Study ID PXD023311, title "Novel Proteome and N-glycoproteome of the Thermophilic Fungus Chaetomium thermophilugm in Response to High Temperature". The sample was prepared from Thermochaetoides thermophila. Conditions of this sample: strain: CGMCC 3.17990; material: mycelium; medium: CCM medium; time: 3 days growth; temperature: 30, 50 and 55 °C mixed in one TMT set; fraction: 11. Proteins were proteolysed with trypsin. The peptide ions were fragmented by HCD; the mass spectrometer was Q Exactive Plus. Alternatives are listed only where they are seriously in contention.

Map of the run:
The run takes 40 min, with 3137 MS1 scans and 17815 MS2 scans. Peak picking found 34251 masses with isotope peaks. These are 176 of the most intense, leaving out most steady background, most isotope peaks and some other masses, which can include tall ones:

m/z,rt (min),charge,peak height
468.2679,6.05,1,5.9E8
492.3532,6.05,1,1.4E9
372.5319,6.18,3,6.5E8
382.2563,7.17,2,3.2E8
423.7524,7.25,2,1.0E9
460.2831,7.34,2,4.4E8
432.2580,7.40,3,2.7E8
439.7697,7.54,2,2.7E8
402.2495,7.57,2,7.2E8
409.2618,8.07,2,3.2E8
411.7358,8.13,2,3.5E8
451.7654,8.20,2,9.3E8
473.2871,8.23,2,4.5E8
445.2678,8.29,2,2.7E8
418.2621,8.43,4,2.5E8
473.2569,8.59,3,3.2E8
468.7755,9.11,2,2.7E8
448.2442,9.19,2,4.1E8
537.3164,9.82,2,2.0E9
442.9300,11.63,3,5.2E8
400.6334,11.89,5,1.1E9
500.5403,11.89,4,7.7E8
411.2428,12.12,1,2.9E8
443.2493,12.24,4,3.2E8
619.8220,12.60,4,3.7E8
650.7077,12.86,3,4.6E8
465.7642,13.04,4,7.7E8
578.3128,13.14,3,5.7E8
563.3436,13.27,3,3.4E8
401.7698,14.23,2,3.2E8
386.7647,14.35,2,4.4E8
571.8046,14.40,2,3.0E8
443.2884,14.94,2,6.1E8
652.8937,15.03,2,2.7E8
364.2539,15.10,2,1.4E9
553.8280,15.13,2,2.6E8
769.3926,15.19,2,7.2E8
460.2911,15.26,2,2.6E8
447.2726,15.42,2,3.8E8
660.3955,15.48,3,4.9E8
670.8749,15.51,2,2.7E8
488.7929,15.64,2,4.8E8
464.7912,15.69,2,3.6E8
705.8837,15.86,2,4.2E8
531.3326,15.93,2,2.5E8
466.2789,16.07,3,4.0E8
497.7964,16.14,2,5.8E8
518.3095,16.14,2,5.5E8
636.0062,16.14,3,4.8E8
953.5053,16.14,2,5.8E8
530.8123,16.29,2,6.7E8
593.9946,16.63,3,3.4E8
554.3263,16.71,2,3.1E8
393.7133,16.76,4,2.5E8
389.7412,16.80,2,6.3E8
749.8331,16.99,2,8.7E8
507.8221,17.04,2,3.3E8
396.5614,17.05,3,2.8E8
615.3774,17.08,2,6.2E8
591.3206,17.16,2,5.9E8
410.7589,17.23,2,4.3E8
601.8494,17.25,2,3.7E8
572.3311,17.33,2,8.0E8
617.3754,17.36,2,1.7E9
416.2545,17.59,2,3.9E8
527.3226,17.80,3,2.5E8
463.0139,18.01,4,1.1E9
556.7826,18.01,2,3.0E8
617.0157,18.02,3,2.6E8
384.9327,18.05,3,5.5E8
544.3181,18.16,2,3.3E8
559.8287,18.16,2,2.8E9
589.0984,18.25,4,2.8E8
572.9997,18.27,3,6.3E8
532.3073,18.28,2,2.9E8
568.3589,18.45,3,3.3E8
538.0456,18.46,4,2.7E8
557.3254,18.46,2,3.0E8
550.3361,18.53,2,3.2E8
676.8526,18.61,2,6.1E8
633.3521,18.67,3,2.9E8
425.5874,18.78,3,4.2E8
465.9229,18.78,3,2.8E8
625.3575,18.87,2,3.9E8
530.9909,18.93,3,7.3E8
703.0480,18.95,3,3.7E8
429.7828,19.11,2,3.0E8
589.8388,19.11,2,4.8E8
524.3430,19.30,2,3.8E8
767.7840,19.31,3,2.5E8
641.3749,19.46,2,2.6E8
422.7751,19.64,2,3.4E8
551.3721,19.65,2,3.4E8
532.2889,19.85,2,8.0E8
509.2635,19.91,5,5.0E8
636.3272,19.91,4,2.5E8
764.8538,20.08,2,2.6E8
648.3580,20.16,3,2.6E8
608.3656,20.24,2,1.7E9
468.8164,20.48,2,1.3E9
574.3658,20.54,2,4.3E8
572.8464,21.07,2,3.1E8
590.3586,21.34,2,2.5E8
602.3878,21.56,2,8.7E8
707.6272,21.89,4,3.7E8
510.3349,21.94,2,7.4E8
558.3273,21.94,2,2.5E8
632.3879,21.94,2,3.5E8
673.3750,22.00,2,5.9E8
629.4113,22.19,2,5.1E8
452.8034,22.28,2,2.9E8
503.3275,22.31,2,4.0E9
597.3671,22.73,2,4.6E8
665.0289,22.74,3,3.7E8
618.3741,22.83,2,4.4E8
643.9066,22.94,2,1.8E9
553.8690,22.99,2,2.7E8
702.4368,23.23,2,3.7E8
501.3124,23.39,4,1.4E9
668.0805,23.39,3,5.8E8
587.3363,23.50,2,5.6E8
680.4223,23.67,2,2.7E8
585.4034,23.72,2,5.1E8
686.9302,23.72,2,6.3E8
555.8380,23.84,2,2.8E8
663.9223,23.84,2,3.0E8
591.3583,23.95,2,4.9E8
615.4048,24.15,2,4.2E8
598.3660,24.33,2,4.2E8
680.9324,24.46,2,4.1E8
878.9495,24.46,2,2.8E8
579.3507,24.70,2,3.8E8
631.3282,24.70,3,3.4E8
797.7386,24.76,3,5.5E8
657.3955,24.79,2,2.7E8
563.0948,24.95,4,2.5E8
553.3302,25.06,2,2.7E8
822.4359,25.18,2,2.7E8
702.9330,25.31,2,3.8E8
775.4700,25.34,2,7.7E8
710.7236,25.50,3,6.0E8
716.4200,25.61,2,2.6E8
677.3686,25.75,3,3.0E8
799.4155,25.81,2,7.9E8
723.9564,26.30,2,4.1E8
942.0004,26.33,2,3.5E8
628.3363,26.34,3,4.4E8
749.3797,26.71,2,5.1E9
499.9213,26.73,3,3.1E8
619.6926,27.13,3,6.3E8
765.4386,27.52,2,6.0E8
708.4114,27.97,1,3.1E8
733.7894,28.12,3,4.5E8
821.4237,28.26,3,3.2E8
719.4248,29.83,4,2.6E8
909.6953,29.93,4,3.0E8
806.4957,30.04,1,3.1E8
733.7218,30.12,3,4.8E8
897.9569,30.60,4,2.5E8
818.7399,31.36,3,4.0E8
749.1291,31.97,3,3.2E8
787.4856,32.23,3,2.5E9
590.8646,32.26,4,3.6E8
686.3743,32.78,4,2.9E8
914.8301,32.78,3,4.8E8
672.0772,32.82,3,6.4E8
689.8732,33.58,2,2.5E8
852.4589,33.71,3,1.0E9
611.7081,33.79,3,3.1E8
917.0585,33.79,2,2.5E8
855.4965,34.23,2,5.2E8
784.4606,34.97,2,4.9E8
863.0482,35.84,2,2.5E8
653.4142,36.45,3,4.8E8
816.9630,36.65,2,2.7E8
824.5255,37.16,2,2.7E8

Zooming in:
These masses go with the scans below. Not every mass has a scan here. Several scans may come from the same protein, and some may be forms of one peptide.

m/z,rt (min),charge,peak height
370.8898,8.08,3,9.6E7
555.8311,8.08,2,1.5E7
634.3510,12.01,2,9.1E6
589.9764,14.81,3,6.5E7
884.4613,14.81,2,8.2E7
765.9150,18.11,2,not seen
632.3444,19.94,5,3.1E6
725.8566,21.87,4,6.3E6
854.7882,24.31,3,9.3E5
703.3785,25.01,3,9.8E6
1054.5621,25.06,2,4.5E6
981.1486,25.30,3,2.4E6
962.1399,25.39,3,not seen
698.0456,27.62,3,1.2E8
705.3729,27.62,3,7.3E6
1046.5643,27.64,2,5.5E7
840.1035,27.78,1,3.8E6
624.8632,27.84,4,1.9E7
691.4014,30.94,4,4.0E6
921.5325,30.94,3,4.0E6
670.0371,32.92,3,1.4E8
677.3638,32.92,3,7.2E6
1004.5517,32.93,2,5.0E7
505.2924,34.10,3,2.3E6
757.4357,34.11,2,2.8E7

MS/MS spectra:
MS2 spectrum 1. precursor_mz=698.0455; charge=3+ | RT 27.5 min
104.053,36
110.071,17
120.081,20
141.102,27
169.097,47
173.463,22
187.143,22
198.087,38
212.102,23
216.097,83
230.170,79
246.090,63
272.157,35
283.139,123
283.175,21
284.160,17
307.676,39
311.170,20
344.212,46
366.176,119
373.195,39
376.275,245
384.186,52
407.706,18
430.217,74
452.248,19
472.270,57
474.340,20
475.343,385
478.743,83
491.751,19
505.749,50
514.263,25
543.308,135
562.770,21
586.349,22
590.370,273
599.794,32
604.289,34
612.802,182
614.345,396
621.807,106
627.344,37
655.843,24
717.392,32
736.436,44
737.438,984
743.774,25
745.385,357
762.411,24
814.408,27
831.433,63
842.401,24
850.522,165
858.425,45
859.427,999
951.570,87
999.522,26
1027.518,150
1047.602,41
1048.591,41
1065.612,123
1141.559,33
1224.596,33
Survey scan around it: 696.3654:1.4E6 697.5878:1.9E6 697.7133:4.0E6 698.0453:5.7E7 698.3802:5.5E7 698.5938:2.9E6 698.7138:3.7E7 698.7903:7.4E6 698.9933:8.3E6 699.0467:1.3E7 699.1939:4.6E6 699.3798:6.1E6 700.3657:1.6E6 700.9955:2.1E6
Fragment assignments:
m/z 376.275: y1
m/z 475.343: y2
m/z 590.370: y3
m/z 737.438: y4
m/z 850.522: y5
m/z 951.570: y6
m/z 1065.612: y7
m/z 344.212: b1
m/z 472.270: b2
m/z 543.308: b3
m/z 614.345: b4
m/z 745.385: b5
m/z 859.427: b6
m/z 1027.518: b8
m/z 1141.559: b9
m/z 1047.602: y7-H2O
m/z 1048.591: y7-NH3
m/z 842.401: b6-NH3
m/z 1224.596: b10-H2O
m/z 586.349: a4
m/z 717.392: a5
m/z 831.433: a6
m/z 999.522: a8
m/z 141.102: PA-CO internal
m/z 169.097: PA internal
m/z 198.087: NT-H2O internal
m/z 212.102: NP internal
m/z 216.097: NT internal
m/z 246.090: MN internal
m/z 283.139: NPA internal
m/z 384.186: PANT internal
m/z 104.053: immonium M
m/z 120.081: immonium F
m/z 230.170: whole tag
Top candidate: (+229.16)-NQAAMNPANTIFDVK(+229.16) - secure
Protein: Ribosome-associated molecular chaperone SSB1 (SSB1, G0SCU5, Chaetomium thermophilum)

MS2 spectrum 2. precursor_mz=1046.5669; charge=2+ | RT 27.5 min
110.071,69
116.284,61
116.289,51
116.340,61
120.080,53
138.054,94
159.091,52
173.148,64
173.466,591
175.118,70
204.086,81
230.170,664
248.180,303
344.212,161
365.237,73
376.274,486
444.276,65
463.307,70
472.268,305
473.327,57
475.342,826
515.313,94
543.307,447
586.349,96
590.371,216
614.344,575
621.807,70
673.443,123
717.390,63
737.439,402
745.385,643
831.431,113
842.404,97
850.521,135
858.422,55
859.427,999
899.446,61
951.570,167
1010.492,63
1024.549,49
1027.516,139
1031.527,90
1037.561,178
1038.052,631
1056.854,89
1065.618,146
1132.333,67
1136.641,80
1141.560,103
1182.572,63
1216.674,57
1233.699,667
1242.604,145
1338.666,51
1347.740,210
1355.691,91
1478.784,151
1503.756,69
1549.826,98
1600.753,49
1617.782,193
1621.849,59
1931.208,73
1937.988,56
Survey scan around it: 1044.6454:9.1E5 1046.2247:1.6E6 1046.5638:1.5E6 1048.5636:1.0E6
The same neutral mass as scan 1, at another charge and at about the same time. The peaks in common include that scan's b9, y1, y2, y3, y4, y5, y6 and y7.
Fragment assignments:
m/z 376.274: y1
m/z 475.342: y2
m/z 590.371: y3
m/z 737.439: y4
m/z 850.521: y5
m/z 951.570: y6
m/z 1065.618: y7
m/z 1136.641: y8
m/z 1233.699: y9
m/z 1347.740: y10
m/z 1478.784: y11
m/z 1549.826: y12
m/z 344.212: b1
m/z 472.268: b2
m/z 543.307: b3
m/z 614.344: b4
m/z 745.385: b5
m/z 859.427: b6
m/z 1027.516: b8
m/z 1141.560: b9
m/z 1242.604: b10
m/z 1355.691: b11
m/z 1617.782: b13
m/z 1216.674: y9-NH3
m/z 842.404: b6-NH3
m/z 1010.492: b8-NH3
m/z 1338.666: b11-NH3
m/z 1600.753: b13-NH3
m/z 444.276: a2
m/z 515.313: a3
m/z 586.349: a4
m/z 717.390: a5
m/z 831.431: a6
m/z 1037.561: parent-H2O^2+
m/z 1038.052: parent-NH3^2+
m/z 120.080: immonium F
m/z 230.170: whole tag
Top candidate: (+229.16)-NQAAMNPANTIFDVK(+229.16) - secure
Protein: Ribosome-associated molecular chaperone SSB1 (SSB1, G0SCU5, Chaetomium thermophilum)

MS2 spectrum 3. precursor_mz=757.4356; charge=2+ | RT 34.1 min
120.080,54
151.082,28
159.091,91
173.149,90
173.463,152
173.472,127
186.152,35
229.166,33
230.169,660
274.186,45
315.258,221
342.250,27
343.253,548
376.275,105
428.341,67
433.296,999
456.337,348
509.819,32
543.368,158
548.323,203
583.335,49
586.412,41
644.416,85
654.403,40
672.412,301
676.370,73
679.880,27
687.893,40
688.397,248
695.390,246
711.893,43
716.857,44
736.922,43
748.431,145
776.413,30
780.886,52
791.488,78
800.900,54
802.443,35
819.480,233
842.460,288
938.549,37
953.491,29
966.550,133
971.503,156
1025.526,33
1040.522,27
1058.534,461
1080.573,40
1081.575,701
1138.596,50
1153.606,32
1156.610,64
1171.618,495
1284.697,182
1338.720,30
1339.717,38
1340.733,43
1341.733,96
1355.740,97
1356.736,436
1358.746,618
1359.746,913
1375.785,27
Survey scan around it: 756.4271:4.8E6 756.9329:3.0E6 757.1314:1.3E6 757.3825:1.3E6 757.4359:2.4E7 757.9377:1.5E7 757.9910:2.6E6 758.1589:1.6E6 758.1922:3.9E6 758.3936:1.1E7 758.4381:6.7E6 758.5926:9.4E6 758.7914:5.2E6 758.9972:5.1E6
Fragment assignments:
m/z 376.275: y1
m/z 433.296: y2
m/z 548.323: y3
m/z 695.390: y4
m/z 842.460: y5
m/z 971.503: y6
m/z 1058.534: y7
m/z 1171.618: y8
m/z 343.253: b1
m/z 456.337: b2
m/z 543.368: b3
m/z 672.412: b4
m/z 819.480: b5
m/z 966.550: b6
m/z 1081.575: b7
m/z 1138.596: b8
m/z 953.491: y6-H2O
m/z 1040.522: y7-H2O
m/z 1153.606: y8-H2O
m/z 654.403: b4-H2O
m/z 315.258: a1
m/z 428.341: a2
m/z 644.416: a4
m/z 791.488: a5
m/z 938.549: a6
m/z 748.431: parent-H2O^2+
m/z 120.080: immonium F
m/z 230.169: whole tag
Top candidate: (+229.16)-LLSEFFDGK(+229.16) - secure
Protein: Ribosome-associated molecular chaperone SSB1 (SSB1, G0SCU5, Chaetomium thermophilum)

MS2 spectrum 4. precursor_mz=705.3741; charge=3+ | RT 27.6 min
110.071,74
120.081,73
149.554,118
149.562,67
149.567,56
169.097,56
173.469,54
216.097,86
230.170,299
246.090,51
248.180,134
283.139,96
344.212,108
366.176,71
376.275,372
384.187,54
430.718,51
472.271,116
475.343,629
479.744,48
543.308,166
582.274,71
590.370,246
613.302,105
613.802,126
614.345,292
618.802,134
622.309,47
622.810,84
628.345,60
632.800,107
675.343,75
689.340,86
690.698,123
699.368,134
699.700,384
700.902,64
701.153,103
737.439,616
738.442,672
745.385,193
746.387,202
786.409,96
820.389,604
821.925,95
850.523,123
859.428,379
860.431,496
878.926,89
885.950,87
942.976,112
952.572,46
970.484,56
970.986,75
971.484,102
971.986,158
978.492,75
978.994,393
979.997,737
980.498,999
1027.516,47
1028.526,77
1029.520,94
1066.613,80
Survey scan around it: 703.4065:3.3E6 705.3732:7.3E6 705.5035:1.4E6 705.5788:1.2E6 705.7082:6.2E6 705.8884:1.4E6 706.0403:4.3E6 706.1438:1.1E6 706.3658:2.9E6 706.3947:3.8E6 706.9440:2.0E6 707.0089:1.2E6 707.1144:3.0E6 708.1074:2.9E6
Fragment assignments: none
Top candidate: no peptide assigned

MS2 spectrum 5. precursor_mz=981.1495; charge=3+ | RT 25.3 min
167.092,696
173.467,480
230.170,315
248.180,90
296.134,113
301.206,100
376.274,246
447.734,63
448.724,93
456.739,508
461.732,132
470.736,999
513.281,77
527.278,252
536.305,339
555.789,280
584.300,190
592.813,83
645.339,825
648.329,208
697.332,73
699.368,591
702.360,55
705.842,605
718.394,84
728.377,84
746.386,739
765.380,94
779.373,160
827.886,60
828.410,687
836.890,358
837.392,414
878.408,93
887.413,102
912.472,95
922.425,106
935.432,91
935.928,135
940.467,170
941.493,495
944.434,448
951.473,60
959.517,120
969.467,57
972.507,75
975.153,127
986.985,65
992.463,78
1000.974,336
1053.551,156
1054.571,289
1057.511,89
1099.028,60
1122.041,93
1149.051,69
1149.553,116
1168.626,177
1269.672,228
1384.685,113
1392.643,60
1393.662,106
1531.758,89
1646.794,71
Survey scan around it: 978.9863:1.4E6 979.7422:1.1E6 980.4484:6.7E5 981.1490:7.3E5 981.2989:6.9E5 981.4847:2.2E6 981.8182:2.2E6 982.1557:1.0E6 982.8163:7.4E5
Fragment assignments:
m/z 376.274: y1
m/z 536.305: y2
m/z 699.368: y3
m/z 828.410: y4
m/z 941.493: y5
m/z 1054.571: y6
m/z 1168.626: y7
m/z 1269.672: y8
m/z 1384.685: y9
m/z 1531.758: y10
m/z 1646.794: y11
m/z 1149.051: y17^2+
m/z 301.206: b1
m/z 645.339: b5
m/z 746.386: b6
m/z 940.467: b7
m/z 470.736: b7^2+
m/z 1053.551: b8
m/z 527.278: b8^2+
m/z 555.789: b9^2+
m/z 584.300: b10^2+
m/z 648.329: b11^2+
m/z 705.842: b12^2+
m/z 779.373: b13^2+
m/z 836.890: b14^2+
m/z 887.413: b15^2+
m/z 944.434: b16^2+
m/z 1000.974: b17^2+
m/z 1057.511: b18^2+
m/z 1122.041: b19^2+
m/z 728.377: b6-H2O
m/z 461.732: b7-H2O^2+
m/z 1393.662: b12-NH3
m/z 697.332: b12-NH3^2+
m/z 827.886: b14-H2O^2+
m/z 878.408: b15-H2O^2+
m/z 935.432: b16-H2O^2+
m/z 935.928: b16-NH3^2+
m/z 992.463: b17-NH3^2+
m/z 718.394: a6
m/z 912.472: a7
m/z 975.153: parent-H2O^3+
m/z 296.134: TH(+57.02) internal
m/z 230.170: whole tag
m/z 837.392: b14^2+ isotope
m/z 1149.553: y17^2+ isotope
Top candidate: (+229.16)-ATAGDTH(+57.02)LGGQDFDTNLLEYC(+57.02)K(+229.16) - probable
Protein: Ribosome-associated molecular chaperone SSB1 (SSB1, G0SCU5, Chaetomium thermophilum)

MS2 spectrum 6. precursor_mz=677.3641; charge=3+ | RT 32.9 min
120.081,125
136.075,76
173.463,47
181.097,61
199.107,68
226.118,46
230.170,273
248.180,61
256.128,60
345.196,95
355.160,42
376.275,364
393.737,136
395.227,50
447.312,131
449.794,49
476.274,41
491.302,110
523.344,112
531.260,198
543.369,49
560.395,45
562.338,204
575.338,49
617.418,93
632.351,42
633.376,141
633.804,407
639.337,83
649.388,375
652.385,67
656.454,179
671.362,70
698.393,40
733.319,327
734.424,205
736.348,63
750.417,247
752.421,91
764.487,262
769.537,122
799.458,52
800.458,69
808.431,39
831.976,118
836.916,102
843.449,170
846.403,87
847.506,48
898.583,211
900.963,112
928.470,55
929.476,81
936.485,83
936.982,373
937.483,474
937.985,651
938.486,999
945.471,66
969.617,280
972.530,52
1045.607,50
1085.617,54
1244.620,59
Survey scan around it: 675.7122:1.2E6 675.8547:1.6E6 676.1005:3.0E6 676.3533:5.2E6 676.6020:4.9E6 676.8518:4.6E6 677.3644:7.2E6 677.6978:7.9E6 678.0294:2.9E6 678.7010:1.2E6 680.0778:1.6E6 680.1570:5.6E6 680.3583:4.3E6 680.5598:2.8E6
Fragment assignments:
m/z 376.275: y1
m/z 447.312: y2
m/z 560.395: y3
m/z 617.418: y4
m/z 764.487: y5
m/z 972.530: y7
m/z 1085.617: y8
m/z 649.388: y10^2+
m/z 750.417: y12^2+
m/z 843.449: y14^2+
m/z 345.196: b1
m/z 531.260: b3
m/z 733.319: b5
m/z 846.403: b6
m/z 945.471: b7
m/z 543.369: y3-NH3
m/z 698.393: y11-NH3^2+
m/z 671.362: parent-H2O^3+
m/z 120.081: immonium F
m/z 230.170: whole tag
Top candidate: (+229.16)-DADSDLVLADFGIAK(+229.16) + a sodium ion in place of a proton (+21.982 Da) (site open) - probable
Protein: calcium/calmodulin-dependent protein kinase (CTHT_0057770, G0SCM6, Chaetomium thermophilum)

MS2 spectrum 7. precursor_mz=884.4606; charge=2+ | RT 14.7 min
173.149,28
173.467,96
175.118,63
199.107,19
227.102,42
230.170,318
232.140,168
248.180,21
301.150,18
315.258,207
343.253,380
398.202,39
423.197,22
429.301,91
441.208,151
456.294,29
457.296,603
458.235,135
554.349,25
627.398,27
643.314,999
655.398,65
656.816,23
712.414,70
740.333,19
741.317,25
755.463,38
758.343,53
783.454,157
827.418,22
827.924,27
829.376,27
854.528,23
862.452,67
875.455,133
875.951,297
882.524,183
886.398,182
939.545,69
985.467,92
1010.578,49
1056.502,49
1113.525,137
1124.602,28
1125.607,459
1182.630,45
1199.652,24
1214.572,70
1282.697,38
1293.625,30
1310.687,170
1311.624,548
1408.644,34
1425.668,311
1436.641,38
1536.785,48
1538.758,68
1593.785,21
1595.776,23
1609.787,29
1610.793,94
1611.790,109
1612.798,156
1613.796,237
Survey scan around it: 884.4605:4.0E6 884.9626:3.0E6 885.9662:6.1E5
Fragment assignments:
m/z 175.118: y1
m/z 232.140: y2
m/z 458.235: y4
m/z 643.314: y6
m/z 758.343: y7
m/z 829.376: y8
m/z 886.398: y9
m/z 985.467: y10
m/z 1056.502: y11
m/z 1113.525: y12
m/z 1214.572: y13
m/z 1311.624: y14
m/z 1425.668: y15
m/z 343.253: b1
m/z 457.296: b2
m/z 554.349: b3
m/z 655.398: b4
m/z 712.414: b5
m/z 783.454: b6
m/z 882.524: b7
m/z 939.545: b8
m/z 1010.578: b9
m/z 1125.607: b10
m/z 1182.630: b11
m/z 1310.687: b12
m/z 1536.785: b14
m/z 441.208: y4-NH3
m/z 740.333: y7-H2O
m/z 741.317: y7-NH3
m/z 1293.625: y14-H2O
m/z 1408.644: y15-NH3
m/z 315.258: a1
m/z 429.301: a2
m/z 627.398: a4
m/z 755.463: a6
m/z 854.528: a7
m/z 1282.697: a12
m/z 875.455: parent-H2O^2+
m/z 875.951: parent-NH3^2+
m/z 199.107: PT internal
m/z 227.102: PE internal
m/z 230.170: whole tag
Top candidate: (+229.16)-LNPTGAVGADGQPEGR - secure
Protein: calcium/calmodulin-dependent protein kinase (CTHT_0057770, G0SCM6, Chaetomium thermophilum)

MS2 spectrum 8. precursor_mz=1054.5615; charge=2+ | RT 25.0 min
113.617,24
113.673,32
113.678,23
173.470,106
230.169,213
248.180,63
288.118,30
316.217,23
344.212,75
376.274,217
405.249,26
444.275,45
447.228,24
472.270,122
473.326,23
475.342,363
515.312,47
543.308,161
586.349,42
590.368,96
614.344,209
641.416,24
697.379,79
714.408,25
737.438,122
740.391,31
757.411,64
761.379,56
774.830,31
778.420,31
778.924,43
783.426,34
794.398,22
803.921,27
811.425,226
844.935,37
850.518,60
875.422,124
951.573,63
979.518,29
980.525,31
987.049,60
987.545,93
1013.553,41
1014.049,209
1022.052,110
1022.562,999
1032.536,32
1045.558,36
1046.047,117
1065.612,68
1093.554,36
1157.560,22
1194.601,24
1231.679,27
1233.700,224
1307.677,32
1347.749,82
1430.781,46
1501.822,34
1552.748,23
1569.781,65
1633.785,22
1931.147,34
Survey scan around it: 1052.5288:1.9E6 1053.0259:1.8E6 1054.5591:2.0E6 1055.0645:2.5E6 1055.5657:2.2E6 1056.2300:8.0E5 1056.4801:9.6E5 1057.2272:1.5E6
Against scan 2, the neutral mass is about 15.99 Da heavier. Shared peaks include scan 2's y2, y3, y4, y5, y6, y7, y9 and y10. Shifted by that mass: that scan's b5 to 761.379, b6 to 875.422, b9 to 1157.560, b13 to 1633.785.
Fragment assignments:
m/z 376.274: y1
m/z 475.342: y2
m/z 590.368: y3
m/z 737.438: y4
m/z 850.518: y5
m/z 951.573: y6
m/z 1065.612: y7
m/z 1233.700: y9
m/z 1347.749: y10
m/z 344.212: b1
m/z 472.270: b2
m/z 543.308: b3
m/z 614.344: b4
m/z 761.379: b5
m/z 875.422: b6
m/z 1157.560: b9
m/z 1633.785: b13
m/z 1430.781: y11-CH4SO
m/z 1501.822: y12-CH4SO
m/z 697.379: b5-CH4SO
m/z 811.425: b6-CH4SO
m/z 979.518: b8-CH4SO
m/z 1093.554: b9-CH4SO
m/z 1194.601: b10-CH4SO
m/z 1569.781: b13-CH4SO
m/z 316.217: a1
m/z 444.275: a2
m/z 515.312: a3
m/z 586.349: a4
m/z 1022.562: parent-CH4SO^2+
m/z 1045.558: parent-H2O^2+
m/z 1046.047: parent-NH3^2+
m/z 230.169: whole tag
m/z 980.525: b8-CH4SO isotope
Top candidate: (+229.16)-NQAAM(+15.99)NPANTIFDVK(+229.16) - secure
Protein: Ribosome-associated molecular chaperone SSB1 (SSB1, G0SCU5, Chaetomium thermophilum)

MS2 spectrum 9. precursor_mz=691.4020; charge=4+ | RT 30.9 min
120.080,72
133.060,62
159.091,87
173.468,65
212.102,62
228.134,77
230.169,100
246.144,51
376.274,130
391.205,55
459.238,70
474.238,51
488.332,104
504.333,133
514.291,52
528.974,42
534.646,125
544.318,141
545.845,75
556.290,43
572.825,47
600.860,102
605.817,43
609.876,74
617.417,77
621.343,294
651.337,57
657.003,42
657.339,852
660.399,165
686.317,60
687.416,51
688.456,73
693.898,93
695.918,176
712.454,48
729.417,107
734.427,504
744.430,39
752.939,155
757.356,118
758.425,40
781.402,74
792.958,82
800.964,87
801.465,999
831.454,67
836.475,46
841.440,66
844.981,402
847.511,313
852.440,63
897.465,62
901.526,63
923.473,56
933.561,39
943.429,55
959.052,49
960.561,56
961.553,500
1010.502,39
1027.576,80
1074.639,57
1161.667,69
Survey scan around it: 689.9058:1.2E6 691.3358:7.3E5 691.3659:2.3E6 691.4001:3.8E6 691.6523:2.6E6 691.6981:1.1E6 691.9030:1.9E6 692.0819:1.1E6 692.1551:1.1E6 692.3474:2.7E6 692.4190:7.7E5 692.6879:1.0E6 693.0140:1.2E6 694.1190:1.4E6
Fragment assignments:
m/z 376.274: y1
m/z 488.332: y4^2+
m/z 545.845: y5^2+
m/z 609.876: y6^2+
m/z 660.399: y7^2+
m/z 695.918: y8^2+
m/z 752.939: y9^2+
m/z 801.465: y10^2+
m/z 534.646: y10^3+
m/z 844.981: y11^2+
m/z 901.526: y12^2+
m/z 621.343: b3
m/z 734.427: b4
m/z 847.511: b5
m/z 961.553: b6
m/z 1074.639: b7
m/z 1161.667: b8
m/z 744.430: y9-NH3^2+
m/z 792.958: y10-NH3^2+
m/z 836.475: y11-NH3^2+
m/z 933.561: a6
m/z 212.102: PN internal
m/z 228.134: LN internal
m/z 230.169: whole tag
Top candidate: (+229.16)-LYDLLNISPNATQDEIK(+229.16)K(+229.16) - secure
Protein: J domain-containing protein (CTHT_0065710, G0SGB3, Chaetomium thermophilum)

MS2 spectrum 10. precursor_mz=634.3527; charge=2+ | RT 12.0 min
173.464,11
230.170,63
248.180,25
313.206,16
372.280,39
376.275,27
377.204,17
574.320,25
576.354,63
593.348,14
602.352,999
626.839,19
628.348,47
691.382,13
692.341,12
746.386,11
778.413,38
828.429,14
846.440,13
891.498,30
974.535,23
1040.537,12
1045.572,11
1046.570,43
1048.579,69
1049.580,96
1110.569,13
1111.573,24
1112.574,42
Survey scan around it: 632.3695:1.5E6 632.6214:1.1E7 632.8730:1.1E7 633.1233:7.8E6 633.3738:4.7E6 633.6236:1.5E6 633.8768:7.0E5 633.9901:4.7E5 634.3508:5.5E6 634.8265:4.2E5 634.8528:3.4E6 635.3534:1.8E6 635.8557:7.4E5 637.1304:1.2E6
Fragment assignments:
m/z 376.275: y1
m/z 576.354: y3
m/z 691.382: y4
m/z 778.413: y5
m/z 891.498: y6
m/z 377.204: b1
m/z 692.341: b4
m/z 628.348: b4-CH4SO
m/z 828.429: b6-CH4SO
m/z 602.352: parent-CH4SO^2+
m/z 230.170: whole tag
Top candidate: (+229.16)-M(+15.99)ISDAEK(+229.16) - probable
Protein: Ribosome-associated molecular chaperone SSB1 (SSB1, G0SCU5, Chaetomium thermophilum)

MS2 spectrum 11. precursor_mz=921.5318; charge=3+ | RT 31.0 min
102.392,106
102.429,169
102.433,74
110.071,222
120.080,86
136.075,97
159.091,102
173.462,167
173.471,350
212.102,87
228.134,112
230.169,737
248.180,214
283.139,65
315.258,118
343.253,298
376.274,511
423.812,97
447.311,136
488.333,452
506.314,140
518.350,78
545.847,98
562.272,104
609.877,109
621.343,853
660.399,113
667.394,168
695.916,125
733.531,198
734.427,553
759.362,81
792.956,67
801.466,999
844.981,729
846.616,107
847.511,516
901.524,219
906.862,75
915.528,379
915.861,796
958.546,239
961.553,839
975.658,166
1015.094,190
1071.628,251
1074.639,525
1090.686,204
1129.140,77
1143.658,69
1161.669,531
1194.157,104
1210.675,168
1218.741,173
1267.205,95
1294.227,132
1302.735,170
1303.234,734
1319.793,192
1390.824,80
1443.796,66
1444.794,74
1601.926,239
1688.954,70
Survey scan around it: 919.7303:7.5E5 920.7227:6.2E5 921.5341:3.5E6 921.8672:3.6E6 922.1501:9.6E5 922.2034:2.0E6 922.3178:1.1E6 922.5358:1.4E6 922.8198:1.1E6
Same neutral mass as scan 9, at another charge and at about the same time. Recurring here: that scan's y4^2+, y5^2+, y6^2+, y7^2+, y8^2+, y10^2+, y11^2+ and y12^2+.
Fragment assignments:
m/z 376.274: y1
m/z 733.531: y2
m/z 846.616: y3
m/z 423.812: y3^2+
m/z 975.658: y4
m/z 488.333: y4^2+
m/z 1090.686: y5
m/z 545.847: y5^2+
m/z 1218.741: y6
m/z 609.877: y6^2+
m/z 1319.793: y7
m/z 660.399: y7^2+
m/z 1390.824: y8
m/z 695.916: y8^2+
m/z 1601.926: y10
m/z 801.466: y10^2+
m/z 1688.954: y11
m/z 844.981: y11^2+
m/z 901.524: y12^2+
m/z 958.546: y13^2+
m/z 1015.094: y14^2+
m/z 1071.628: y15^2+
m/z 1129.140: y16^2+
m/z 1210.675: y17^2+
m/z 343.253: b1
m/z 506.314: b2
m/z 621.343: b3
m/z 734.427: b4
m/z 847.511: b5
m/z 961.553: b6
m/z 1074.639: b7
m/z 1161.669: b8
m/z 1443.796: b11
m/z 1194.157: b17^2+
m/z 792.956: y10-NH3^2+
m/z 1143.658: b8-H2O
m/z 315.258: a1
m/z 915.528: parent-H2O^3+
m/z 915.861: parent-NH3^3+
m/z 212.102: PN internal
m/z 228.134: LN internal
m/z 283.139: PNA internal
m/z 136.075: immonium Y
m/z 230.169: whole tag
m/z 1444.794: b11 isotope
Top candidate: (+229.16)-LYDLLNISPNATQDEIK(+229.16)K(+229.16) - secure
Protein: J domain-containing protein (CTHT_0065710, G0SGB3, Chaetomium thermophilum)

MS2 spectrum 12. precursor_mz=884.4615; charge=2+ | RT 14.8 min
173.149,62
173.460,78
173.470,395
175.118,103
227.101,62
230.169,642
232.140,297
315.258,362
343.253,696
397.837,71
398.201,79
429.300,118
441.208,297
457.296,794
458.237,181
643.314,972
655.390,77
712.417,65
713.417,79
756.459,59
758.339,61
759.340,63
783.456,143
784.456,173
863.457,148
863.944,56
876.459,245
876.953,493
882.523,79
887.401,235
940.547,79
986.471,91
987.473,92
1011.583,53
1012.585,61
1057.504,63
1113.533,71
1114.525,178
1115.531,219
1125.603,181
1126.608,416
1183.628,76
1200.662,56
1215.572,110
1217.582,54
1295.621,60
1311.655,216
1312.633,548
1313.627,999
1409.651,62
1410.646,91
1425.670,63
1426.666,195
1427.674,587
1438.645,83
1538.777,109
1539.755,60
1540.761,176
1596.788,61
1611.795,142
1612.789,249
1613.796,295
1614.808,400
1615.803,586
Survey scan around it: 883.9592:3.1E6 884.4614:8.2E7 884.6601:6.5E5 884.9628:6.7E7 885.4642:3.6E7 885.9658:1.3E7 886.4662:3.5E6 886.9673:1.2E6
Same precursor as scan 7 and at about the same time. The peaks in common include scan 7's b10, y1, y2, y4, y6, y7, y12 and y15.
Fragment assignments:
m/z 175.118: y1
m/z 232.140: y2
m/z 458.237: y4
m/z 643.314: y6
m/z 758.339: y7
m/z 1113.533: y12
m/z 1425.670: y15
m/z 343.253: b1
m/z 457.296: b2
m/z 655.390: b4
m/z 712.417: b5
m/z 783.456: b6
m/z 882.523: b7
m/z 1125.603: b10
m/z 441.208: y4-NH3
m/z 315.258: a1
m/z 429.300: a2
m/z 230.169: whole tag
Top candidate: (+229.16)-LNPTGAVGADGQPEGR - secure
Protein: calcium/calmodulin-dependent protein kinase (CTHT_0057770, G0SCM6, Chaetomium thermophilum)

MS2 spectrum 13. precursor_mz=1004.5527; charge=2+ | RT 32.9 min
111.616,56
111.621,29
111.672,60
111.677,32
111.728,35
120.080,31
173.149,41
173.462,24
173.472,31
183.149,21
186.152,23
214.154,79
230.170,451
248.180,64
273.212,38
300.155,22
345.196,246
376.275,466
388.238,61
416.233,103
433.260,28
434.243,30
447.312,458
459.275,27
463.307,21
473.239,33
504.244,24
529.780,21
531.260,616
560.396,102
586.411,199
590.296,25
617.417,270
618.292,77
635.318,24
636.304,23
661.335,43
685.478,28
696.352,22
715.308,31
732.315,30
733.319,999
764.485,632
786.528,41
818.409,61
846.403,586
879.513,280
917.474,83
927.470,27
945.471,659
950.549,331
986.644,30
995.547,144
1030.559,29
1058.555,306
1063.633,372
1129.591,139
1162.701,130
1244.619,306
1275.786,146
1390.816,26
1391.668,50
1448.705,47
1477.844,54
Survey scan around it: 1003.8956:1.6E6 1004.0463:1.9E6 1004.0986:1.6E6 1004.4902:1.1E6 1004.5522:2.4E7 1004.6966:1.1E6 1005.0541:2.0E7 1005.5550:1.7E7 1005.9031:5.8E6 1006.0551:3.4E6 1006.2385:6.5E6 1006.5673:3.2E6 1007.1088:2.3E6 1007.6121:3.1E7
Relative to scan 6, the neutral mass is about 21.98 Da lighter. Shared peaks include that scan's b5, b6, b7, y1, y2, y3, y4 and y5. Shifted by that mass: scan 6's y7 to 950.549, y8 to 1063.633.
Fragment assignments:
m/z 376.275: y1
m/z 447.312: y2
m/z 560.396: y3
m/z 617.417: y4
m/z 764.485: y5
m/z 879.513: y6
m/z 950.549: y7
m/z 1063.633: y8
m/z 1162.701: y9
m/z 1275.786: y10
m/z 1390.816: y11
m/z 1477.844: y12
m/z 345.196: b1
m/z 416.233: b2
m/z 531.260: b3
m/z 618.292: b4
m/z 733.319: b5
m/z 846.403: b6
m/z 945.471: b7
m/z 1058.555: b8
m/z 1129.591: b9
m/z 1244.619: b10
m/z 1448.705: b12
m/z 715.308: b5-H2O
m/z 388.238: a2
m/z 590.296: a4
m/z 818.409: a6
m/z 917.474: a7
m/z 1030.559: a8
m/z 995.547: parent-H2O^2+
m/z 300.155: LAD internal
m/z 120.080: immonium F
m/z 230.170: whole tag
Top candidate: (+229.16)-DADSDLVLADFGIAK(+229.16) - secure
Protein: calcium/calmodulin-dependent protein kinase (CTHT_0057770, G0SCM6, Chaetomium thermophilum)

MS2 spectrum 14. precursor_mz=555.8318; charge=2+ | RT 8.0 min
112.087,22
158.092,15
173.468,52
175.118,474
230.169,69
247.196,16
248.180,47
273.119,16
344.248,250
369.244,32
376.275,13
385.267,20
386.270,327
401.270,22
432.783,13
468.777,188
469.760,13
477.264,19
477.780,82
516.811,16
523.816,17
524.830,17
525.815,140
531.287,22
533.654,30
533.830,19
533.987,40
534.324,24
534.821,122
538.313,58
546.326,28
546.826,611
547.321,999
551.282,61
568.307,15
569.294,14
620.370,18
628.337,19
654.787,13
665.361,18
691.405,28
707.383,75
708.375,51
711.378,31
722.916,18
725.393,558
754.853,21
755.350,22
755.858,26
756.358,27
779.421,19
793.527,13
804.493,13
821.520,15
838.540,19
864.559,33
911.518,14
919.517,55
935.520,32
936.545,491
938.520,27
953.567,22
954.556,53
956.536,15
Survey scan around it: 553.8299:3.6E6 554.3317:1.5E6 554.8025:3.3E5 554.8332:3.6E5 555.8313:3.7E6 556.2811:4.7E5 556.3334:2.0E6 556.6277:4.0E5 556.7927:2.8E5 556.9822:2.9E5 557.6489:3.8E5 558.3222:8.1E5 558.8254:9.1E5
Fragment assignments:
m/z 175.118: y1
m/z 531.287: y5
m/z 628.337: y6
m/z 725.393: y7
m/z 386.270: b1
m/z 821.520: b6
m/z 936.545: b7
m/z 468.777: b7^2+
m/z 158.092: y1-NH3
m/z 273.119: y2-NH3
m/z 707.383: y7-H2O
m/z 620.370: b4-NH3
m/z 691.405: b5-NH3
m/z 804.493: b6-NH3
m/z 919.517: b7-NH3
m/z 793.527: a6
m/z 546.826: parent-H2O^2+
m/z 547.321: parent-NH3^2+
m/z 551.282: PPGALD internal
m/z 112.087: immonium R-NH3
m/z 230.169: whole tag
Top candidate: (+229.16)-RPPGALDR - secure
Protein: 3-hydroxyanthranilate 3,4-dioxygenase (BNA1, G0SCC1, Chaetomium thermophilum)

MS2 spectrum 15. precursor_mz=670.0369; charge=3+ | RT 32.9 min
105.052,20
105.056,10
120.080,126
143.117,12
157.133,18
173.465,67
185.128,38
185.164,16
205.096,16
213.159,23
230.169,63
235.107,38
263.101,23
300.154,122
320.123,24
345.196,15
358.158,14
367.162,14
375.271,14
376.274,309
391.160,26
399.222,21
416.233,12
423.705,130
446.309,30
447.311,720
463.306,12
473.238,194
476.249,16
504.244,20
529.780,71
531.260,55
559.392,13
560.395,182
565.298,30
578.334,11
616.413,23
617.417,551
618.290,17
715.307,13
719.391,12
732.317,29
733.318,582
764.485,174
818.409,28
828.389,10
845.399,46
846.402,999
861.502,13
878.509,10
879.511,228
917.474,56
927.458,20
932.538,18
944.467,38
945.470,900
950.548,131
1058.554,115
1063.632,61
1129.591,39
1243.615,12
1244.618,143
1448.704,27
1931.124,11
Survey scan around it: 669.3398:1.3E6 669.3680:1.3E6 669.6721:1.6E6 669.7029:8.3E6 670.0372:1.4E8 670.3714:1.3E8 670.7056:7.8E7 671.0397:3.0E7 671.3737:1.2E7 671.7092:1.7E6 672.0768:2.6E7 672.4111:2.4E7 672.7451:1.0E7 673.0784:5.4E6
Same neutral mass as scan 13, in a different charge state and at about the same time. Recurring here: that scan's y1, y2, y3, y4, y5, y6, y7 and y8.
Fragment assignments:
m/z 376.274: y1
m/z 447.311: y2
m/z 560.395: y3
m/z 617.417: y4
m/z 764.485: y5
m/z 879.511: y6
m/z 950.548: y7
m/z 1063.632: y8
m/z 345.196: b1
m/z 416.233: b2
m/z 531.260: b3
m/z 618.290: b4
m/z 733.318: b5
m/z 846.402: b6
m/z 945.470: b7
m/z 1058.554: b8
m/z 1129.591: b9
m/z 1244.618: b10
m/z 1448.704: b12
m/z 861.502: y6-H2O
m/z 932.538: y7-H2O
m/z 715.307: b5-H2O
m/z 828.389: b6-H2O
m/z 927.458: b7-H2O
m/z 818.409: a6
m/z 917.474: a7
m/z 157.133: LA-CO internal
m/z 185.128: LA internal
m/z 185.164: LV-CO internal
m/z 205.096: FG internal
m/z 213.159: LV internal
m/z 235.107: DF-CO internal
m/z 263.101: DF internal
m/z 300.154: LAD internal
m/z 320.123: DFG internal
m/z 391.160: ADFG internal
m/z 399.222: VLAD internal
m/z 120.080: immonium F
m/z 230.169: whole tag
Top candidate: (+229.16)-DADSDLVLADFGIAK(+229.16) - secure
Protein: calcium/calmodulin-dependent protein kinase (CTHT_0057770, G0SCM6, Chaetomium thermophilum)

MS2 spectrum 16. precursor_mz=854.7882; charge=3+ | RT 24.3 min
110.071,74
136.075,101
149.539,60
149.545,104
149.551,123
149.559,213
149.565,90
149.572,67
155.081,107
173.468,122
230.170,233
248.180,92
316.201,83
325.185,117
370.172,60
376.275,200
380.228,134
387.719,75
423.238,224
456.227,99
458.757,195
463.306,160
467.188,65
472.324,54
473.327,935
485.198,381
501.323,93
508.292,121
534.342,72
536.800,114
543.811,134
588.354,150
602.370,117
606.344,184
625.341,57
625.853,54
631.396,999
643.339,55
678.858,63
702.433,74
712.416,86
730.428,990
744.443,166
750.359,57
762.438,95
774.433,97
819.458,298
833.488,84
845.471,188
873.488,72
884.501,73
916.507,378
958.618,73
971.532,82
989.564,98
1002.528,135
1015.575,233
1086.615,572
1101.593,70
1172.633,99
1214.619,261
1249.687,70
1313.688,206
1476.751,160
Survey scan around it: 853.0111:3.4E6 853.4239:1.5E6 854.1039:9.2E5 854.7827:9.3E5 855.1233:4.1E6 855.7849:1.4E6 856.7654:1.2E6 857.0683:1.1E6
Fragment assignments:
m/z 376.275: y1
m/z 463.306: y2
m/z 534.342: y3
m/z 631.396: y4
m/z 316.201: y4^2+
m/z 762.438: y5
m/z 819.458: y6
m/z 989.564: y8
m/z 1086.615: y9
m/z 543.811: y9^2+
m/z 1249.687: y10
m/z 625.341: y10^2+
m/z 501.323: b3
m/z 602.370: b4
m/z 730.428: b5
m/z 884.501: b7
m/z 971.532: b8
m/z 1214.619: b10
m/z 1313.688: b11
m/z 1476.751: b12
m/z 712.416: b5-H2O
m/z 473.327: a3
m/z 702.433: a5
m/z 155.081: PG internal
m/z 325.185: PGLG internal
m/z 370.172: QPGS internal
m/z 456.227: PGLGM internal
m/z 485.198: PGSQD internal
m/z 136.075: immonium Y
m/z 230.170: whole tag
Top candidate: (+229.16)-TGITQPGSQDVYPGLGMPASK(+229.16) - secure
Protein: J domain-containing protein (CTHT_0065710, G0SGB3, Chaetomium thermophilum)

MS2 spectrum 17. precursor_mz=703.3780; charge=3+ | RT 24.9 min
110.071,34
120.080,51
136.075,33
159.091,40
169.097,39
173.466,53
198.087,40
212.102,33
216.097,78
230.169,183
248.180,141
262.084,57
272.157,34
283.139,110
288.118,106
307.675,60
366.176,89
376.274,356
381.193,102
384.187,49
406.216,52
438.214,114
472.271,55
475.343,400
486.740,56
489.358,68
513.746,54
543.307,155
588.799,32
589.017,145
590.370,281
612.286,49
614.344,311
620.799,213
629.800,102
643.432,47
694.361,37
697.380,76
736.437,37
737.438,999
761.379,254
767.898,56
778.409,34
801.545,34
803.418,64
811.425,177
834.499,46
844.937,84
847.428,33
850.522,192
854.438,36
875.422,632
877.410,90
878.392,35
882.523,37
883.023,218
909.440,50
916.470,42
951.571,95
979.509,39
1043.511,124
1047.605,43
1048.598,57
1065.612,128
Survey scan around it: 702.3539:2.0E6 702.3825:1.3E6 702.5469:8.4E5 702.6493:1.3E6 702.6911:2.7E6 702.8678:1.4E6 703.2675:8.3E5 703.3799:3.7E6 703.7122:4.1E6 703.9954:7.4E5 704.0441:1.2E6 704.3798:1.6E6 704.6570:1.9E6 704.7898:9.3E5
The same neutral mass as scan 8, at another charge and at about the same time. Shared peaks include that scan's b6, y1, y2, y3, y4, y5, y6 and y7.
Fragment assignments:
m/z 376.274: y1
m/z 475.343: y2
m/z 590.370: y3
m/z 737.438: y4
m/z 850.522: y5
m/z 951.571: y6
m/z 1065.612: y7
m/z 472.271: b2
m/z 543.307: b3
m/z 614.344: b4
m/z 761.379: b5
m/z 875.422: b6
m/z 1043.511: b8
m/z 1047.605: y7-H2O
m/z 811.425: b6-CH4SO
m/z 979.509: b8-CH4SO
m/z 847.428: a6
m/z 697.380: parent-H2O^3+
m/z 169.097: PA internal
m/z 198.087: NT-H2O internal
m/z 212.102: NP internal
m/z 216.097: NT internal
m/z 262.084: M(+15.99)N internal
m/z 283.139: NPA internal
m/z 384.187: PANT internal
m/z 120.080: immonium F
m/z 230.169: whole tag
Top candidate: (+229.16)-NQAAM(+15.99)NPANTIFDVK(+229.16) - secure
Protein: Ribosome-associated molecular chaperone SSB1 (SSB1, G0SCU5, Chaetomium thermophilum)

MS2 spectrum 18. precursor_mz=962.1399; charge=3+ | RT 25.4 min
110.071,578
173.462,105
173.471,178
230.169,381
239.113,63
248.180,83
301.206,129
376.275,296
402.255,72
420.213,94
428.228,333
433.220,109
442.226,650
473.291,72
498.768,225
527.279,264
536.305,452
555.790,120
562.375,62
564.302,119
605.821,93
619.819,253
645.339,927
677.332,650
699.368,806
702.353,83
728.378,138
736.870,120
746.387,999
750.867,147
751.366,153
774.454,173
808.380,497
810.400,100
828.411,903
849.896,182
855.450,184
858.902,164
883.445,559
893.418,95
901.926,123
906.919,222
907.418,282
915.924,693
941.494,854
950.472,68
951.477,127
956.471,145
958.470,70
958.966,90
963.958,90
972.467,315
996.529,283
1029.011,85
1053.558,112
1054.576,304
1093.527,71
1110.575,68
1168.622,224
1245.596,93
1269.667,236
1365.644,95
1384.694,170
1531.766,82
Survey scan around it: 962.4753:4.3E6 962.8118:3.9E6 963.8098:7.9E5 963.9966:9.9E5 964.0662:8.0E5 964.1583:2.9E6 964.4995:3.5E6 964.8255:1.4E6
Relative to scan 5, this peptide measures about 57.03 Da lighter. Shared peaks include that scan's y3, y4, y5, y6, y7, y8, y9 and y10. Shifted by that mass, divided by the ion's charge: scan 5's b7 to 883.445, b7^2+ to 442.226, b8 to 996.529, b8^2+ to 498.768, b9^2+ to 527.279.
Fragment assignments:
m/z 376.275: y1
m/z 536.305: y2
m/z 699.368: y3
m/z 828.411: y4
m/z 941.494: y5
m/z 1054.576: y6
m/z 1168.622: y7
m/z 1269.667: y8
m/z 1384.694: y9
m/z 1531.766: y10
m/z 301.206: b1
m/z 402.255: b2
m/z 473.291: b3
m/z 645.339: b5
m/z 746.387: b6
m/z 883.445: b7
m/z 442.226: b7^2+
m/z 996.529: b8
m/z 498.768: b8^2+
m/z 1053.558: b9
m/z 527.279: b9^2+
m/z 1110.575: b10
m/z 555.790: b10^2+
m/z 619.819: b11^2+
m/z 677.332: b12^2+
m/z 750.867: b13^2+
m/z 808.380: b14^2+
m/z 858.902: b15^2+
m/z 915.924: b16^2+
m/z 972.467: b17^2+
m/z 1029.011: b18^2+
m/z 1093.527: b19^2+
m/z 810.400: y4-H2O
m/z 728.378: b6-H2O
m/z 433.220: b7-H2O^2+
m/z 849.896: b15-H2O^2+
m/z 906.919: b16-H2O^2+
m/z 907.418: b16-NH3^2+
m/z 963.958: b17-NH3^2+
m/z 855.450: a7
m/z 956.471: parent-NH3^3+
m/z 239.113: TH internal
m/z 110.071: immonium H
m/z 230.169: whole tag
m/z 751.366: b13^2+ isotope
Top candidate: (+229.16)-ATAGDTHLGGQDFDTNLLEYC(+57.02)K(+229.16) - secure
Protein: Ribosome-associated molecular chaperone SSB1 (SSB1, G0SCU5, Chaetomium thermophilum)

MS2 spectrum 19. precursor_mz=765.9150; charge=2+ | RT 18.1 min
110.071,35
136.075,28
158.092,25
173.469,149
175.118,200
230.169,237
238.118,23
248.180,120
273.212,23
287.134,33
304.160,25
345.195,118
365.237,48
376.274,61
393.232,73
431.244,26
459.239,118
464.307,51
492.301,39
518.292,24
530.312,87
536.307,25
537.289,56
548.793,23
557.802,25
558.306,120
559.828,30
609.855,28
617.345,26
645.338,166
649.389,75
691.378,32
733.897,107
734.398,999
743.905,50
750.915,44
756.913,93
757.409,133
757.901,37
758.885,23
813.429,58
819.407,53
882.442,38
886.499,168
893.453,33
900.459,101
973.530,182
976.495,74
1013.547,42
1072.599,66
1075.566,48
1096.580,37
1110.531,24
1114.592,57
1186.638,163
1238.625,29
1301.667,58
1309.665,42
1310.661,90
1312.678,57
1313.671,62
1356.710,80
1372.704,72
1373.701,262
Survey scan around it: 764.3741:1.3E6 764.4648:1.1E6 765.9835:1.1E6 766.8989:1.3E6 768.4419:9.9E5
Fragment assignments:
m/z 175.118: y1
m/z 304.160: y2
m/z 518.292: y4
m/z 886.499: y8
m/z 973.530: y9
m/z 1072.599: y10
m/z 1186.638: y11
m/z 345.195: b1
m/z 459.239: b2
m/z 558.306: b3
m/z 645.338: b4
m/z 813.429: b6
m/z 900.459: b7
m/z 1013.547: b8
m/z 1114.592: b9
m/z 1356.710: b11
m/z 158.092: y1-NH3
m/z 287.134: y2-NH3
m/z 882.442: b7-H2O
m/z 1096.580: b9-H2O
m/z 431.244: a2
m/z 530.312: a3
m/z 617.345: a4
m/z 756.913: parent-H2O^2+
m/z 757.409: parent-NH3^2+
m/z 230.169: whole tag
Top candidate: (+229.16)-DNVSPASITIER - secure
Protein: Uncharacterized protein (CTHT_0036880, G0S7M7, Chaetomium thermophilum)

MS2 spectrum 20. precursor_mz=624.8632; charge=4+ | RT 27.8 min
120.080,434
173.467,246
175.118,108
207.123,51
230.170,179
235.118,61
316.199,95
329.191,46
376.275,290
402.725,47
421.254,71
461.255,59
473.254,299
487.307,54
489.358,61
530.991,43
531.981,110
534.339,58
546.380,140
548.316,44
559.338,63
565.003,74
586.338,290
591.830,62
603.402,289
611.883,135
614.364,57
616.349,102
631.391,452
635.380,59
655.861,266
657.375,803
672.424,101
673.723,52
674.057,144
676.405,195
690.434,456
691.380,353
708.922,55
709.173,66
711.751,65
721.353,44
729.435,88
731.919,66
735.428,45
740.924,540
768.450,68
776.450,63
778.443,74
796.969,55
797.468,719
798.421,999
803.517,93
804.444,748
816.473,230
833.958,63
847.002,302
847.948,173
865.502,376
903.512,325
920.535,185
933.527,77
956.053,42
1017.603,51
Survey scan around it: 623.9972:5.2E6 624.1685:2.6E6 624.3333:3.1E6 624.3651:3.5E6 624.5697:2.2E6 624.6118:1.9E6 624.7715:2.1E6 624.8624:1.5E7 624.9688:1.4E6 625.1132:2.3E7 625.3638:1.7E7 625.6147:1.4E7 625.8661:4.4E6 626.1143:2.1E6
Fragment assignments:
m/z 175.118: y1
m/z 421.254: y3
m/z 534.339: y4
m/z 631.391: y5
m/z 316.199: y5^2+
m/z 768.450: y6
m/z 865.502: y7
m/z 611.883: y8^2+
m/z 676.405: y9^2+
m/z 740.924: y10^2+
m/z 797.468: y11^2+
m/z 531.981: y11^3+
m/z 847.002: y12^2+
m/z 565.003: y12^3+
m/z 920.535: y13^2+
m/z 956.053: y14^2+
m/z 473.254: b2
m/z 586.338: b3
m/z 657.375: b4
m/z 804.444: b5
m/z 903.512: b6
m/z 816.473: b10^2+
m/z 933.527: b12^2+
m/z 614.364: y5-NH3
m/z 731.919: y10-H2O^2+
m/z 776.450: a5
m/z 207.123: PH-CO internal
m/z 235.118: PH internal
m/z 487.307: EK(+229.16) internal
m/z 616.349: EEK(+229.16) internal
m/z 729.435: IEEK(+229.16) internal
m/z 120.080: immonium F
m/z 230.170: whole tag
Top candidate: (+229.16)-QDLAFVIEEK(+229.16)PHPLFVR - secure
Protein: J domain-containing protein (CTHT_0065710, G0SGB3, Chaetomium thermophilum)

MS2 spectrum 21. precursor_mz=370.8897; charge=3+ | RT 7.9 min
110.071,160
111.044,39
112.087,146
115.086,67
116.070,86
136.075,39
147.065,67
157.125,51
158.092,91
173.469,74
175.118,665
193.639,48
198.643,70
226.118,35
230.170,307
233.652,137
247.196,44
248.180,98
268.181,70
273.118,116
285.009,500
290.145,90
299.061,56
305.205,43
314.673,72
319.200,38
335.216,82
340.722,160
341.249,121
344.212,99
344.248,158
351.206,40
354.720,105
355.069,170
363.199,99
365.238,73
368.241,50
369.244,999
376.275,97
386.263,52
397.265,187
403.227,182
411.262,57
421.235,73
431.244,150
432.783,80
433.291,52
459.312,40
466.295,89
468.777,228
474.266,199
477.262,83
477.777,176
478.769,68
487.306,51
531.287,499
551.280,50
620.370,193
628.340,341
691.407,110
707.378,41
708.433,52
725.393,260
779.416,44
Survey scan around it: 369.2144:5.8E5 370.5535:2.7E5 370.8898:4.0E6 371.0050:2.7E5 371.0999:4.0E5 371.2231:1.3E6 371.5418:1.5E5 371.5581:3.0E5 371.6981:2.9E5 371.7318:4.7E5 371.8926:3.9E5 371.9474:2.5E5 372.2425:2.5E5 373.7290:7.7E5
Same neutral mass as scan 14, at another charge and at about the same time. Shared peaks include that scan's b7^2+, y1, y5, y6 and y7.
Fragment assignments:
m/z 175.118: y1
m/z 290.145: y2
m/z 403.227: y3
m/z 474.266: y4
m/z 531.287: y5
m/z 628.340: y6
m/z 314.673: y6^2+
m/z 725.393: y7
m/z 363.199: y7^2+
m/z 193.639: b1^2+
m/z 319.200: b4^2+
m/z 708.433: b5
m/z 354.720: b5^2+
m/z 411.262: b6^2+
m/z 468.777: b7^2+
m/z 158.092: y1-NH3
m/z 273.118: y2-NH3
m/z 707.378: y7-H2O
m/z 466.295: b2-NH3
m/z 233.652: b2-NH3^2+
m/z 620.370: b4-NH3
m/z 691.407: b5-NH3
m/z 226.118: PGA internal
m/z 551.280: PPGALD internal
m/z 112.087: immonium R-NH3
m/z 230.170: whole tag
Top candidate: (+229.16)-RPPGALDR - secure
Protein: 3-hydroxyanthranilate 3,4-dioxygenase (BNA1, G0SCC1, Chaetomium thermophilum)

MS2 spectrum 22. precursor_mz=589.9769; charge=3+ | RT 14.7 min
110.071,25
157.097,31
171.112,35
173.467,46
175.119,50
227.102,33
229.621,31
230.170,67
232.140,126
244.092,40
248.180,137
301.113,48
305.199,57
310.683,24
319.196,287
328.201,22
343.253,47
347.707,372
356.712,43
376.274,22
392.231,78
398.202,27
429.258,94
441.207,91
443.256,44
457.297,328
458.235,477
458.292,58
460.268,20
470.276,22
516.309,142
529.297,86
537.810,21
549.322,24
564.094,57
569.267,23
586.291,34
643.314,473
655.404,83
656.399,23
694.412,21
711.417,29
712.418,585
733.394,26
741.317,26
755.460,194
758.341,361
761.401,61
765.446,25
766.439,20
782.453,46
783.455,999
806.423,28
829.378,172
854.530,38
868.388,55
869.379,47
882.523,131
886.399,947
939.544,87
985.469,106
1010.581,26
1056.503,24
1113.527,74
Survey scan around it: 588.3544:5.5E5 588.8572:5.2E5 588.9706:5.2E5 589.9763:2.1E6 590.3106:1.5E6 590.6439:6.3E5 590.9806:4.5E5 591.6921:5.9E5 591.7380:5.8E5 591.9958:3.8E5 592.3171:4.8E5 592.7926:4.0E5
Same neutral mass as scan 12, at another charge and at about the same time. The peaks in common include that scan's b6, b7, y1, y2, y4, y6, y7 and y12.
Fragment assignments:
m/z 175.119: y1
m/z 232.140: y2
m/z 458.235: y4
m/z 229.621: y4^2+
m/z 586.291: y5
m/z 643.314: y6
m/z 758.341: y7
m/z 829.378: y8
m/z 886.399: y9
m/z 985.469: y10
m/z 1056.503: y11
m/z 1113.527: y12
m/z 343.253: b1
m/z 457.297: b2
m/z 712.418: b5
m/z 783.455: b6
m/z 882.523: b7
m/z 939.544: b8
m/z 1010.581: b9
m/z 441.207: y4-NH3
m/z 569.267: y5-NH3
m/z 741.317: y7-NH3
m/z 868.388: y9-H2O
m/z 869.379: y9-NH3
m/z 694.412: b5-H2O
m/z 765.446: b6-H2O
m/z 755.460: a6
m/z 854.530: a7
m/z 157.097: VG internal
m/z 171.112: AV internal
m/z 227.102: PE internal
m/z 244.092: GAD internal
m/z 301.113: DGQ internal
m/z 230.170: whole tag
Top candidate: (+229.16)-LNPTGAVGADGQPEGR - secure
Protein: calcium/calmodulin-dependent protein kinase (CTHT_0057770, G0SCM6, Chaetomium thermophilum)

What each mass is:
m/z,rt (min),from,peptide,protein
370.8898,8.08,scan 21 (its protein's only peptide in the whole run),(+229.16)-RPPGALDR,BNA1 (rests on one peptide)
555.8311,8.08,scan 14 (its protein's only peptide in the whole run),(+229.16)-RPPGALDR,BNA1 (rests on one peptide)
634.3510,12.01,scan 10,(+229.16)-M(+15.99)ISDAEK(+229.16),SSB1
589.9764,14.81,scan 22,(+229.16)-LNPTGAVGADGQPEGR,calcium/calmodulin-dependent protein kinase (G0SCM6)
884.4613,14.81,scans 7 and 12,(+229.16)-LNPTGAVGADGQPEGR,calcium/calmodulin-dependent protein kinase (G0SCM6)
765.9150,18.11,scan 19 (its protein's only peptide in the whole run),(+229.16)-DNVSPASITIER,Uncharacterized protein (G0S7M7) (rests on one peptide)
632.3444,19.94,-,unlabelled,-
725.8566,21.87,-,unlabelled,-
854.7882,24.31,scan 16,(+229.16)-TGITQPGSQDVYPGLGMPASK(+229.16),J domain-containing protein (G0SGB3)
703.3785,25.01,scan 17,(+229.16)-NQAAM(+15.99)NPANTIFDVK(+229.16),SSB1
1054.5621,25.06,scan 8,(+229.16)-NQAAM(+15.99)NPANTIFDVK(+229.16),SSB1
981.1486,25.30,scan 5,(+229.16)-ATAGDTH(+57.02)LGGQDFDTNLLEYC(+57.02)K(+229.16),SSB1
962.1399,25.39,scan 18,(+229.16)-ATAGDTHLGGQDFDTNLLEYC(+57.02)K(+229.16),SSB1
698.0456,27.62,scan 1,(+229.16)-NQAAMNPANTIFDVK(+229.16),SSB1
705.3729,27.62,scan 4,unlabelled,-
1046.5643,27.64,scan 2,(+229.16)-NQAAMNPANTIFDVK(+229.16),SSB1
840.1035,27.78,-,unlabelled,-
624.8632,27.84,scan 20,(+229.16)-QDLAFVIEEK(+229.16)PHPLFVR,J domain-containing protein (G0SGB3)
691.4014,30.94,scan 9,(+229.16)-LYDLLNISPNATQDEIK(+229.16)K(+229.16),J domain-containing protein (G0SGB3)
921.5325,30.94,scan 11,(+229.16)-LYDLLNISPNATQDEIK(+229.16)K(+229.16),J domain-containing protein (G0SGB3)
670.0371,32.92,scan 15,(+229.16)-DADSDLVLADFGIAK(+229.16),calcium/calmodulin-dependent protein kinase (G0SCM6)
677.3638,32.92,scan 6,(+229.16)-DADSDLVLADFGIAK(+229.16) with a sodium ion in place of a proton (+21.982 Da) (unlocalised),calcium/calmodulin-dependent protein kinase (G0SCM6)
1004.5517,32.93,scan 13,(+229.16)-DADSDLVLADFGIAK(+229.16),calcium/calmodulin-dependent protein kinase (G0SCM6)
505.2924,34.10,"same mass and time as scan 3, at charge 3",(+229.16)-LLSEFFDGK(+229.16),SSB1
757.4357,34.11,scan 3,(+229.16)-LLSEFFDGK(+229.16),SSB1

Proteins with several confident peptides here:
- Scans 1, 2, 3, 5, 8, 10, 17 and 18: 4 peptides of Ribosome-associated molecular chaperone SSB1 (SSB1, G0SCU5, Chaetomium thermophilum). These scans cover residues 60-74, 225-246, 353-361 and 523-529 of its 614 residues.
- Scans 6, 7, 12, 13, 15 and 22: 2 peptides of calcium/calmodulin-dependent protein kinase (CTHT_0057770, G0SCM6, Chaetomium thermophilum). These scans cover residues 154-168 and 342-357 of its 413 residues.
- Scans 9, 11, 16 and 20: 3 peptides of J domain-containing protein (CTHT_0065710, G0SGB3, Chaetomium thermophilum). These scans cover residues 7-24, 266-282 and 319-339 of its 374 residues.